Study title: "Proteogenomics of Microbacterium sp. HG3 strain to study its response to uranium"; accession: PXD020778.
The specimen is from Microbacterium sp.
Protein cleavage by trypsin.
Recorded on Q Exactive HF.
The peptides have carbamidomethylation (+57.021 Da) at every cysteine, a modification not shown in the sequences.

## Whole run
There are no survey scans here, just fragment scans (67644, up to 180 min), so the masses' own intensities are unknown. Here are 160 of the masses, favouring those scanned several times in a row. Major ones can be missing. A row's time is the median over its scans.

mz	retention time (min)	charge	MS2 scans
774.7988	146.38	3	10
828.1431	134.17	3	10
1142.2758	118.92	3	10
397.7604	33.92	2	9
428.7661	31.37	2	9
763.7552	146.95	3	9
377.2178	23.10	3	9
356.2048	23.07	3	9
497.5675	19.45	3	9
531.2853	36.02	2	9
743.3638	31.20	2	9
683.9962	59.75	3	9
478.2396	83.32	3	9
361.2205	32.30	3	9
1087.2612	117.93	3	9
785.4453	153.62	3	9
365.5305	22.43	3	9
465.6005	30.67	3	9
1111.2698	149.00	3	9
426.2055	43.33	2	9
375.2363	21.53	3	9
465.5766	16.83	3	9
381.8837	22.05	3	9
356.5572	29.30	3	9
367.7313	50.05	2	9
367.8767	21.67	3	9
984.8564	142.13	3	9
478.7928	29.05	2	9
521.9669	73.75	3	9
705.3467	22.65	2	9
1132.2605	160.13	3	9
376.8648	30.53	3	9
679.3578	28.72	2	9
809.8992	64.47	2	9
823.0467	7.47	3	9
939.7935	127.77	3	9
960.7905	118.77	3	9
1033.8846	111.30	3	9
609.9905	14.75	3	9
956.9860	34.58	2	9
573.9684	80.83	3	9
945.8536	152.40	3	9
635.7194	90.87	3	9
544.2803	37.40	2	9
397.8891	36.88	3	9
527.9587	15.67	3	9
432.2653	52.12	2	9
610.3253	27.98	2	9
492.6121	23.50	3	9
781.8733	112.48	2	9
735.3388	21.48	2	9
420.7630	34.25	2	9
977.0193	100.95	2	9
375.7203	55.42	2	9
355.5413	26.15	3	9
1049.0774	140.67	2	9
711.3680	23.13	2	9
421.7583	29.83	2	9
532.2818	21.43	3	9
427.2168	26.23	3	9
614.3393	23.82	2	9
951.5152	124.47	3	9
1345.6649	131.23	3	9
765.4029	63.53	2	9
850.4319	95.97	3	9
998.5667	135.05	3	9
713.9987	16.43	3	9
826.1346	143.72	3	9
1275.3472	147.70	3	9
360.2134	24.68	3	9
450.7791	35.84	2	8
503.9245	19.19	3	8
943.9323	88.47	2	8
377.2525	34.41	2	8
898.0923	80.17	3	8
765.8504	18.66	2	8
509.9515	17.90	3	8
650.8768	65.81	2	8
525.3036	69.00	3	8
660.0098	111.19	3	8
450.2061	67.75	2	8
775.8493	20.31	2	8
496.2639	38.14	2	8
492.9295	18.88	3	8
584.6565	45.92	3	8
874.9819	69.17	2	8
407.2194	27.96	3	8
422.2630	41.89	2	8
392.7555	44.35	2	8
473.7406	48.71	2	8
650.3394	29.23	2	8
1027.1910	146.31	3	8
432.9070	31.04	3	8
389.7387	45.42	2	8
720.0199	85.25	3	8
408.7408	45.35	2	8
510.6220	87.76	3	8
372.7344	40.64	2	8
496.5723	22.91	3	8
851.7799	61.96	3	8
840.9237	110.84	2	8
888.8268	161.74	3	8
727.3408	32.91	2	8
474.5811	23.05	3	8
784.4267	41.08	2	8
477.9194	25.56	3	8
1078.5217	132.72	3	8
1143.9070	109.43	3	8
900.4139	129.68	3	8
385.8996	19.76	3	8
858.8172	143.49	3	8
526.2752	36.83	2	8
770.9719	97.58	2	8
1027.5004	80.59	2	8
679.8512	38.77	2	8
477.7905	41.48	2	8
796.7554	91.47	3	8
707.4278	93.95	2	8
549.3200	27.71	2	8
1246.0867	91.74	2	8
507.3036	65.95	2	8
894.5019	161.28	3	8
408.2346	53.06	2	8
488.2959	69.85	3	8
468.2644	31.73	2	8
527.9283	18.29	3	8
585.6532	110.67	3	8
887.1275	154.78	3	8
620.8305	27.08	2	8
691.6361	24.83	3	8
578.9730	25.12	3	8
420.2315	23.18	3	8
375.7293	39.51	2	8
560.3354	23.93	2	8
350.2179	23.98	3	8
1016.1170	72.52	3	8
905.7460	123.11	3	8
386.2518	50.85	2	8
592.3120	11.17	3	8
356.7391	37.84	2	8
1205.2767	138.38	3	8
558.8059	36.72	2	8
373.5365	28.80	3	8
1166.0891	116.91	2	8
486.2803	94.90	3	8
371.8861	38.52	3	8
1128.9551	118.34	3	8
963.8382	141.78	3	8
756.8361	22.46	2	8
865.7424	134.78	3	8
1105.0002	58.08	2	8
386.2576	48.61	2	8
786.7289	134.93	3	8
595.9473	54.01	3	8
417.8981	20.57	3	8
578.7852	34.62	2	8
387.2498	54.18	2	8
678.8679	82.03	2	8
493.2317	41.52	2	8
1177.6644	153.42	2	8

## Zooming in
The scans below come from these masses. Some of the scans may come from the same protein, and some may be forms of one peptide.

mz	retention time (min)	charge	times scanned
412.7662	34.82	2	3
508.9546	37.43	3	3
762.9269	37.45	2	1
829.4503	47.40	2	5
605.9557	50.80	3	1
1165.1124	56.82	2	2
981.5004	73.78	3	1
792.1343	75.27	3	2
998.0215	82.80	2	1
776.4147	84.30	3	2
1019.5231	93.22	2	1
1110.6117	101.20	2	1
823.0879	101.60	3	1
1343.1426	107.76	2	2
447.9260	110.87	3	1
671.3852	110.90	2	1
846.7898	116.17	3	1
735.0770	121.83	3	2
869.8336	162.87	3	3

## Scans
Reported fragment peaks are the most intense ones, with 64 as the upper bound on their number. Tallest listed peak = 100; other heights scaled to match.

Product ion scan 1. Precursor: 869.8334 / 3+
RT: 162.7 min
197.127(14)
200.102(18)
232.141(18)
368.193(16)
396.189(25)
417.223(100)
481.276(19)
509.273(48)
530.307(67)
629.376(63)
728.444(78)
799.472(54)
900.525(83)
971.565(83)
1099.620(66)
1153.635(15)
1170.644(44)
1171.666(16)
Candidate sequences:
1. GLANGILTADLALTLAQATAVVLGQGR, 90%
Fragment matches: {"internal AQ": 200.102, "y2": 232.141, "b5-NH3": 396.189, "y4": 417.223, "b6-NH3": 509.273, "y5": 530.307, "y6": 629.376, "y7": 728.444, "y8": 799.472, "y9": 900.525, "y10": 971.565, "y11": 1099.620, "y12-NH3": 1153.635, "y12": 1170.644}

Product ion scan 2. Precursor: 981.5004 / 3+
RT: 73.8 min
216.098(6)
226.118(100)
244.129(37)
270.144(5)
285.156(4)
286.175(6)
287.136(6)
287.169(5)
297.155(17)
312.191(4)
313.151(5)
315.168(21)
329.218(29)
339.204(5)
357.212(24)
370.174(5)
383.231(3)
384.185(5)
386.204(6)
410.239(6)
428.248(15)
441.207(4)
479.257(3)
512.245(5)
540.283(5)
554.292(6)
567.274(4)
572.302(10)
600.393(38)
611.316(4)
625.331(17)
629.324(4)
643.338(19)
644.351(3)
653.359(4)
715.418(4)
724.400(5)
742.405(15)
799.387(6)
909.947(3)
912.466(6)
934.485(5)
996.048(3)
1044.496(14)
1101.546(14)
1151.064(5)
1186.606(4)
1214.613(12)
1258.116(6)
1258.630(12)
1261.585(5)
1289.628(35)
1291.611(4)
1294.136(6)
Candidate sequences:
1. ATAIASGAVIGPDTTLVDCEVGEDAVVRR, 90%
Fragment matches: {"internal ASG": 216.098, "b3-H2O": 226.118, "b3": 244.129, "internal TAI": 286.175, "internal ASGA": 287.136, "internal SGAV": 315.168, "a4": 329.218, "b4-H2O": 339.204, "b4": 357.212, "b5-H2O": 410.239, "b5": 428.248, "b7-H2O": 554.292, "b7": 572.302, "y5": 600.393, "b8-H2O": 625.331, "b8": 643.338, "y6": 715.418, "b9-H2O": 724.400, "b9": 742.405, "y16^2": 909.947, "y19^2": 1044.496, "y23^2": 1214.613, "y24^2": 1258.116, "y11": 1289.628}

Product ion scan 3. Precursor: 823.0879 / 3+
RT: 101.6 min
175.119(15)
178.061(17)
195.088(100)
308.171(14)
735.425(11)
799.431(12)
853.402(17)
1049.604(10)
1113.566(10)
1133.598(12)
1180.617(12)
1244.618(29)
Candidate sequences:
1. GHLTDDTLVATVMSNLGLHVAM(ox)R, 90%
Fragment matches: {"y1": 175.119, "b2": 195.088, "b3": 308.171, "y7-CH4SO": 735.425, "y7": 799.431, "b8": 853.402, "y10": 1113.566, "y11-CH4SO": 1180.617, "y11": 1244.618}

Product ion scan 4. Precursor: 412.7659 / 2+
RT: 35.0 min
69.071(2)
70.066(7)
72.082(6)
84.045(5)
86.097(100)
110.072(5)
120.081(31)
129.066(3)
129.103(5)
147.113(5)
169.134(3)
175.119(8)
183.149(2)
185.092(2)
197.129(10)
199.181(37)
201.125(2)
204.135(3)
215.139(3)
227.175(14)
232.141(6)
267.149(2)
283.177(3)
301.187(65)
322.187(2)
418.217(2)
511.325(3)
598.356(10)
Candidate sequences:
1. ILSPIPGK, 99%
Fragment matches: {"imm(P)": 70.066, "imm(L/I)": 86.097, "y1-H2O": 129.103, "y1": 147.113, "internal SP": 185.092, "a2": 199.181, "internal LS": 201.125, "y2": 204.135, "b2": 227.175, "y3-H2O": 283.177, "y3": 301.187, "y5": 511.325, "y6": 598.356}

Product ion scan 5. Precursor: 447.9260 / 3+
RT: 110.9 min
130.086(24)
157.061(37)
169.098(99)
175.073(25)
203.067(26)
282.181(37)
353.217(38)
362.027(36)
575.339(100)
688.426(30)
Candidate sequences:
1. SDPALAVLLDSLK, 90%
Fragment matches: {"y1-NH3": 130.086, "internal PA": 169.098, "a2": 175.073, "b2": 203.067, "internal PAL": 282.181, "internal PALA": 353.217, "y5": 575.339, "y6": 688.426}

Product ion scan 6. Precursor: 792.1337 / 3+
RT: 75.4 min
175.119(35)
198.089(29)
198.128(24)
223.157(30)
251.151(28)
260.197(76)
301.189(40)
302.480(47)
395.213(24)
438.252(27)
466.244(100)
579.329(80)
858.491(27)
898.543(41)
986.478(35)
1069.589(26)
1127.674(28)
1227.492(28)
Candidate sequences:
1. ASGIHLVLATQRPSVDVVTGLIK, 60%
Fragment matches: {"b3-H2O": 198.089, "internal IH-CO": 223.157, "internal IH": 251.151, "y2": 260.197, "a5": 438.252, "b5": 466.244, "b6": 579.329, "y17^2": 898.543, "y11": 1127.674}

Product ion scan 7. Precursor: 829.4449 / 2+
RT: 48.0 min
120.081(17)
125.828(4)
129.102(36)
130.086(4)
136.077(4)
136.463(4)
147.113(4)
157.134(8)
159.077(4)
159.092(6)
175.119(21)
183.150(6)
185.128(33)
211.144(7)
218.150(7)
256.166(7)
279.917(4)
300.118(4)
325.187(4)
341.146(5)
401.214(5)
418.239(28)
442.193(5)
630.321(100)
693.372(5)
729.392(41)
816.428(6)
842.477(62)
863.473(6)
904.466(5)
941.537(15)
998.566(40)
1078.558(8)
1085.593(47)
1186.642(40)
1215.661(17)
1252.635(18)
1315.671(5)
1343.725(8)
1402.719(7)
Candidate sequences:
1. LAASETSGVLVPDTAAR, 99%
Fragment matches: {"a2": 157.134, "internal AS": 159.077, "y1": 175.119, "b2": 185.128, "b3": 256.166, "b4-H2O": 325.187, "y4-NH3": 401.214, "y4": 418.239, "y6": 630.321, "y7": 729.392, "y8": 842.477, "y9": 941.537, "y10": 998.566, "y11": 1085.593, "y12": 1186.642, "y13": 1315.671, "y14": 1402.719}

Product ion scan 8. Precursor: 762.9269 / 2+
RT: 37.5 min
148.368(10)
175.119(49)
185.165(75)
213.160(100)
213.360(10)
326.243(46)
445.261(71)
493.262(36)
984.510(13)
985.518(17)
Candidate sequences:
1. IVLVDGPVTADGGRR, 90%
Fragment matches: {"y1": 175.119, "a2": 185.165, "b2": 213.160, "b3": 326.243, "y4": 445.261, "y10^2": 493.262, "y10": 985.518}

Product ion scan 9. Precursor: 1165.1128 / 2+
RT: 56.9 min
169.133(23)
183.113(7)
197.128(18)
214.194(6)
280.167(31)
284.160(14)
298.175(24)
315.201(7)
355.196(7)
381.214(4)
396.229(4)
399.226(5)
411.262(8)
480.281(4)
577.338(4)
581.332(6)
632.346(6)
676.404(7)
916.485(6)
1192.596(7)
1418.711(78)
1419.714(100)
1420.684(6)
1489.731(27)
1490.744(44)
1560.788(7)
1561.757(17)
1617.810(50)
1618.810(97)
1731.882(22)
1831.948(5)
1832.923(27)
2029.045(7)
Candidate sequences:
1. VTTPVTIGAAPEFEQRPYGPAK, 90%
Fragment matches: {"b2-H2O": 183.113, "b3-H2O": 284.160, "y3-NH3": 298.175, "y3": 315.201, "y4-NH3": 355.196, "b4-H2O": 381.214, "b4": 399.226, "internal PVTI": 411.262, "b5-H2O": 480.281, "b6-H2O": 581.332, "y6": 632.346, "y8": 916.485, "y10": 1192.596, "y12": 1418.711, "y12 M+1": 1419.714, "y13": 1489.731, "y13 M+1": 1490.744, "y14": 1560.788, "y15": 1617.810, "y15 M+1": 1618.810, "y17": 1831.948}

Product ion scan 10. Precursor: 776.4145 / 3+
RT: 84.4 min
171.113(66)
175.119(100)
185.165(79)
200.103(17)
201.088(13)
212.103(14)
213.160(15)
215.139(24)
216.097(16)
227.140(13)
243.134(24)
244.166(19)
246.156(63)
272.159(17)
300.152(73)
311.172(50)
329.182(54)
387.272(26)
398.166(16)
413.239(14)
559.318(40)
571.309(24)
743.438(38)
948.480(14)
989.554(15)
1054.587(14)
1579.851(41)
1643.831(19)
Candidate sequences:
1. SAIGIEIPNADKEM(ox)VALGDVLR, 90%
Fragment matches: {"internal IG": 171.113, "y1": 175.119, "internal VL-CO": 185.165, "internal PN": 212.103, "internal VL": 213.160, "internal IE-CO": 215.139, "internal IE": 243.134, "a3": 244.166, "b3": 272.159, "internal GIE": 300.152, "b4-H2O": 311.172, "b4": 329.182, "y3": 387.272, "internal PNAD": 398.166, "y8-NH3^2": 413.239, "y5": 559.318, "b6": 571.309, "y7": 743.438, "y9": 989.554, "y10-CH4SO": 1054.587, "y15-CH4SO": 1579.851, "y15": 1643.831}

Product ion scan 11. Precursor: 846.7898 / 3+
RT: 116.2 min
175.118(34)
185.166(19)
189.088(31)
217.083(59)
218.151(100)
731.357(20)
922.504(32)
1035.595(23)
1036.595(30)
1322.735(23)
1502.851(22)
Candidate sequences:
1. SEATDKVIEQITSVLSQFKVDAK via the M+2 peak, 90%
Fragment matches: {"a2": 189.088, "b2": 217.083, "y2": 218.151, "b7": 731.357, "y8": 922.504, "y9": 1035.595, "y9 M+1": 1036.595, "y12": 1322.735}

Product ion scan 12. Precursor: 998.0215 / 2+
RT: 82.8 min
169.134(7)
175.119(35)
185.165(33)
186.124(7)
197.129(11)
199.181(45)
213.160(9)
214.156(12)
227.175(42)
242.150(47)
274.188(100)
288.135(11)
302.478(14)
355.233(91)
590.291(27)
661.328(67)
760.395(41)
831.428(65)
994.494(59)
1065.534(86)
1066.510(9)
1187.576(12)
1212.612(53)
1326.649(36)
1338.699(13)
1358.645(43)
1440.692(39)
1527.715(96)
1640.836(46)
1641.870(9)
Candidate sequences:
1. ILQLSNNFAYAVASNDVR, 99%
Fragment matches: {"y1": 175.119, "a2": 199.181, "internal LQ-CO": 214.156, "b2": 227.175, "internal LQ": 242.150, "y2": 274.188, "b3": 355.233, "y5": 590.291, "y6": 661.328, "y7": 760.395, "y8": 831.428, "y9": 994.494, "y10": 1065.534, "y11": 1212.612, "y12": 1326.649, "y13": 1440.692, "y14": 1527.715}

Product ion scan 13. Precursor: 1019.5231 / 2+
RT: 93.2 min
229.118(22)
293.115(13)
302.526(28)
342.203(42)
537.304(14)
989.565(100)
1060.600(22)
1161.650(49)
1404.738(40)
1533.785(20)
Candidate sequences:
1. LDIYENETAPILEVYGAK, 90%
Fragment matches: {"b2": 229.118, "internal YE": 293.115, "b3": 342.203, "y5": 537.304, "y9": 989.565, "y10": 1060.600, "y11": 1161.650, "y13": 1404.738, "y14": 1533.785}

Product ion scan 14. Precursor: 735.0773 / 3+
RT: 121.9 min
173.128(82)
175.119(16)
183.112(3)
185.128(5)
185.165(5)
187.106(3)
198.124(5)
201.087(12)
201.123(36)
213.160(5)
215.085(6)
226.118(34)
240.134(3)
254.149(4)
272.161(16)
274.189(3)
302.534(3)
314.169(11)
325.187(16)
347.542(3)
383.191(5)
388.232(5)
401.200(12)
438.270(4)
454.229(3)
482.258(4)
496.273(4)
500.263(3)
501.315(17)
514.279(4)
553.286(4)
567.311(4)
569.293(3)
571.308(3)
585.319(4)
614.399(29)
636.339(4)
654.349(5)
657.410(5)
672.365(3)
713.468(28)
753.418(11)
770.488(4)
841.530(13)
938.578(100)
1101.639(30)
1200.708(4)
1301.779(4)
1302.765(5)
Candidate sequences:
1. SIAELASVMTVYPQVLINVR, 99%
Fragment matches: {"a2": 173.128, "y1": 175.119, "b2-H2O": 183.112, "internal IA": 185.128, "internal VL-CO": 185.165, "internal SV": 187.106, "internal PQ-CO": 198.124, "internal AE": 201.087, "b2": 201.123, "internal VL": 213.160, "internal PQ": 226.118, "b3-H2O": 254.149, "b3": 272.161, "y2": 274.189, "internal IAE": 314.169, "internal PQV": 325.187, "b4-H2O": 383.191, "y3": 388.232, "b4": 401.200, "internal PQVL": 438.270, "b5-H2O": 496.273, "y4": 501.315, "b5": 514.279, "b6-H2O": 567.311, "b6": 585.319, "y5": 614.399, "b7-H2O": 654.349, "b7": 672.365, "y6": 713.468, "b8-H2O": 753.418, "y7": 841.530, "y8": 938.578, "y9": 1101.639, "y10": 1200.708, "y11": 1301.779}

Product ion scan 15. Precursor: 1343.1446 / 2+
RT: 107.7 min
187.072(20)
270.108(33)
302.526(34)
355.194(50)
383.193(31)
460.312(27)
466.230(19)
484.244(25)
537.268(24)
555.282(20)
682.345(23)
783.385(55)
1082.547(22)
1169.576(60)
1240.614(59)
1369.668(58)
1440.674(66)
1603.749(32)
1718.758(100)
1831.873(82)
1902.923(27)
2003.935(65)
Candidate sequences:
1. DALPDGLTALDYAEASDQDTYTVLK, 99%
Fragment matches: {"b2": 187.072, "internal PDG": 270.108, "internal LPDG": 383.193, "y4": 460.312, "internal PDGLT": 484.244, "internal PDGLTA": 555.282, "b7": 682.345, "b8": 783.385, "b11": 1082.547, "y10": 1169.576, "y11": 1240.614, "y12": 1369.668, "y13": 1440.674, "b16": 1603.749, "b17": 1718.758, "y16": 1831.873, "y17": 1902.923, "y18": 2003.935}

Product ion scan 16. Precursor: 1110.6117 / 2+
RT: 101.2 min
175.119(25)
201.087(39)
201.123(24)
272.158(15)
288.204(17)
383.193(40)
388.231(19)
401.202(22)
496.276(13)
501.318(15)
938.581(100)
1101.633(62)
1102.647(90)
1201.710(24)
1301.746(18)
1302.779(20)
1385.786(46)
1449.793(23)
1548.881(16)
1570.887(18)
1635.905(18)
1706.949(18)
Candidate sequences:
1. SIAELASVM(ox)TVYPQVLINVR via the M+1 peak, 90%
Fragment matches: {"y1": 175.119, "internal AE": 201.087, "b2": 201.123, "b3": 272.158, "b4-H2O": 383.193, "y3": 388.231, "b4": 401.202, "b5-H2O": 496.276, "y4": 501.318, "y8": 938.581, "y9": 1101.633, "y11": 1301.746, "y14-CH4SO": 1570.887}

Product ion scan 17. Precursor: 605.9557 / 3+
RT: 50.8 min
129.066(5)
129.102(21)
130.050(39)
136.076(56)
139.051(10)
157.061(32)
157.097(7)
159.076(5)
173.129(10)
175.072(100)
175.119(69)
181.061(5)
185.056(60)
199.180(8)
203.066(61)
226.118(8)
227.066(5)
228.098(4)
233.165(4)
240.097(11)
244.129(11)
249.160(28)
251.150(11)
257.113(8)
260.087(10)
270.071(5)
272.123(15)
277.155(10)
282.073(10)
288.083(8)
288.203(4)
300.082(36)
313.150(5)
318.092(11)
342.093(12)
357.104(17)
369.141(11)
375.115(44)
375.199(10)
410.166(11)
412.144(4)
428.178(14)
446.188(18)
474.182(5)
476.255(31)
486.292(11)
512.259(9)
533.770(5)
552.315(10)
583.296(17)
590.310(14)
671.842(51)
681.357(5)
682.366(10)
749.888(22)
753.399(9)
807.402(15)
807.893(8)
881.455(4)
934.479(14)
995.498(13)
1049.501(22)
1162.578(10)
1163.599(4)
Candidate sequences:
1. DSDGVYLDGGREYTLR, 99%
Fragment matches: {"internal GV-CO": 129.102, "imm(Y)": 136.076, "internal GV": 157.097, "a2": 175.072, "y1": 175.119, "b2-H2O": 185.056, "b2": 203.066, "internal YL-CO": 249.160, "internal SDG": 260.087, "internal DGV": 272.123, "internal YL": 277.155, "y2": 288.203, "b3-H2O": 300.082, "b3": 318.092, "b4-H2O": 357.104, "b4": 375.115, "a5": 446.188, "b5": 474.182, "y8^2": 476.255, "y9^2": 533.770, "y4": 552.315, "y10^2": 590.310, "y11^2": 671.842, "y5": 681.357, "y13^2": 749.888, "y14^2": 807.402, "y8-NH3": 934.479, "y9-NH3": 1049.501, "y10-NH3": 1162.578}

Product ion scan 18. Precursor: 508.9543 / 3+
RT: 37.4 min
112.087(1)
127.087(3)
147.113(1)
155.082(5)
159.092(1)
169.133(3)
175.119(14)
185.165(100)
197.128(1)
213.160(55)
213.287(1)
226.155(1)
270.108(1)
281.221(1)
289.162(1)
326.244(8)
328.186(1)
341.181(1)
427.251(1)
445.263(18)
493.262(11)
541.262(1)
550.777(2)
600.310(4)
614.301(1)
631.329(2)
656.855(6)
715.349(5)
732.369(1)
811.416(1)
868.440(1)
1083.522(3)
The same neutral mass as scan 8, at another charge and at about the same time. Shared peaks include that scan's b2, b3, y1, y4 and y10^2.
Candidate sequences:
1. IVLVDGPVTADGGRR, 99%
Fragment matches: {"imm(R-NH3)": 112.087, "internal GP-CO": 127.087, "internal GP": 155.082, "internal PV-CO": 169.133, "y1": 175.119, "a2": 185.165, "internal PV": 197.128, "b2": 213.160, "internal DGP": 270.108, "b3": 326.244, "internal LVD": 328.186, "y4-H2O": 427.251, "y4": 445.263, "y10^2": 493.262, "internal PVTADG": 541.262, "y11^2": 550.777, "y12^2": 600.310, "y6-NH3": 614.301, "y6": 631.329, "y13^2": 656.855, "y7-NH3": 715.349, "y7": 732.369, "y11-NH3": 1083.522}

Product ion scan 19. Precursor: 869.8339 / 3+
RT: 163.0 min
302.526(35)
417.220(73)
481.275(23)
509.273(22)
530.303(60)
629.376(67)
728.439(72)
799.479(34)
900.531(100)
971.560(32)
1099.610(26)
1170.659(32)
The same precursor as scan 1 and at about the same time. Recurring here: that scan's y5, y6, y7, y8, y9, y10, y11 and y12.
Candidate sequences:
1. GLANGILTADLALTLAQATAVVLGQGR, 90%
Fragment matches: {"y4": 417.220, "b6-NH3": 509.273, "y5": 530.303, "y6": 629.376, "y7": 728.439, "y8": 799.479, "y9": 900.531, "y10": 971.560, "y11": 1099.610, "y12": 1170.659}

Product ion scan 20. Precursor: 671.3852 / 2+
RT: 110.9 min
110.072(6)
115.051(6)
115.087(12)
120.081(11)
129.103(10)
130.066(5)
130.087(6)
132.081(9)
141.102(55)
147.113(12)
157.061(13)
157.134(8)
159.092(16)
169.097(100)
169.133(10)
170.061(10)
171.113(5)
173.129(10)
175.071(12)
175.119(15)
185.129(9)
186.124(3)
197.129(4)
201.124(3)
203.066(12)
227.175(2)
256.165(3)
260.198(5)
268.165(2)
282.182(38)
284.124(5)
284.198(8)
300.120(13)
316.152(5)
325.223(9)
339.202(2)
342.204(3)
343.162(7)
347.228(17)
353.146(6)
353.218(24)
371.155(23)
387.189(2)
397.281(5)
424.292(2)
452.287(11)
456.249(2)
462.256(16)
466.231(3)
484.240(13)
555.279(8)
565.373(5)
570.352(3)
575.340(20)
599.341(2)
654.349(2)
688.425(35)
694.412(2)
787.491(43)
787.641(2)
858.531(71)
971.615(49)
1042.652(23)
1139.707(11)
The same neutral mass as scan 5, at another charge and at about the same time. The peaks in common include that scan's b2, y5 and y6.
Candidate sequences:
1. SDPALAVLLDSLK, 99%
Fragment matches: {"y1-H2O": 129.103, "y1-NH3": 130.087, "internal PA-CO": 141.102, "y1": 147.113, "internal AL-CO": 157.134, "internal PA": 169.097, "internal AV": 171.113, "internal SL-CO": 173.129, "a2": 175.071, "internal AL": 185.129, "internal SL": 201.124, "b2": 203.066, "internal LL": 227.175, "internal ALA": 256.165, "y2": 260.198, "internal PAL": 282.182, "internal DPA": 284.124, "internal LAV": 284.198, "b3": 300.120, "internal LDS": 316.152, "internal LLD": 342.204, "a4": 343.162, "y3": 347.228, "b4-H2O": 353.146, "internal PALA": 353.218, "b4": 371.155, "internal LAVL": 397.281, "internal PALAV": 452.287, "a5": 456.249, "y4": 462.256, "b5-H2O": 466.231, "b5": 484.240, "b6": 555.279, "internal PALAVL": 565.373, "y11^2": 570.352, "y5": 575.340, "b7": 654.349, "y6": 688.425, "y7": 787.491, "y8": 858.531, "y9": 971.615, "y10": 1042.652, "y11": 1139.707}

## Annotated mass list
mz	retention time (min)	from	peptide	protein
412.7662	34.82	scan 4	ILSPIPGK	DNA translocase FtsK (A0AAJ5SEI1)
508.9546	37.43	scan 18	IVLVDGPVTADGGRR	-
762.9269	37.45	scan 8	IVLVDGPVTADGGRR	-
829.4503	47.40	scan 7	LAASETSGVLVPDTAAR	-
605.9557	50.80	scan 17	DSDGVYLDGGREYTLR	-
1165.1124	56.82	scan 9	VTTPVTIGAAPEFEQRPYGPAK	Glycine/betaine ABC transporter permease (A0A4Y4B4G6)
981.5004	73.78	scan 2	ATAIASGAVIGPDTTLVDCEVGEDAVVRR	-
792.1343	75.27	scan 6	ASGIHLVLATQRPSVDVVTGLIK (uncertain)	DNA translocase FtsK (A0AAJ5SEI1), if the peptide is right
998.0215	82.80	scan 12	ILQLSNNFAYAVASNDVR	DNA translocase FtsK (A0AAJ5SEI1)
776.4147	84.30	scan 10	SAIGIEIPNADKEM(ox)VALGDVLR	DNA translocase FtsK (A0AAJ5SEI1)
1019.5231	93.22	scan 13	LDIYENETAPILEVYGAK	-
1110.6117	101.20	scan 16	SIAELASVM(ox)TVYPQVLINVR via the M+1 peak	glmM
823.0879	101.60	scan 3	GHLTDDTLVATVMSNLGLHVAM(ox)R	glmM
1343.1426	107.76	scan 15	DALPDGLTALDYAEASDQDTYTVLK	Glycine/betaine ABC transporter permease (A0A4Y4B4G6)
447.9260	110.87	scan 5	SDPALAVLLDSLK	-
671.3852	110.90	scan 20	SDPALAVLLDSLK	-
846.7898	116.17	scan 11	SEATDKVIEQITSVLSQFKVDAK via the M+2 peak	DNA translocase FtsK (A0AAJ5SEI1)
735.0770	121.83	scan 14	SIAELASVMTVYPQVLINVR	glmM
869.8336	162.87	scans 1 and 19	GLANGILTADLALTLAQATAVVLGQGR	glmM

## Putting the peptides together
- Scans 1, 3, 14, 16 and 19: 3 peptides of Phosphoglucosamine mutase (glmM, A0ACD4B8E3, Microbacterium maritypicum). These scans cover residues 11-37, 278-300 and 363-382 of its 452 residues.
- Scans 4, 10, 11 and 12: 4 peptides of DNA translocase FtsK (PWF71_09565, A0AAJ5SEI1, Microbacterium maritypicum). These scans cover residues 391-413 and 439-486 of its 911 residues. Scan 6 may belong here too.
- Scans 9 and 15: 2 peptides of Glycine/betaine ABC transporter permease (MLI01_00620, A0A4Y4B4G6, Microbacterium maritypicum). These scans cover residues 127-151 and 168-189 of its 304 residues.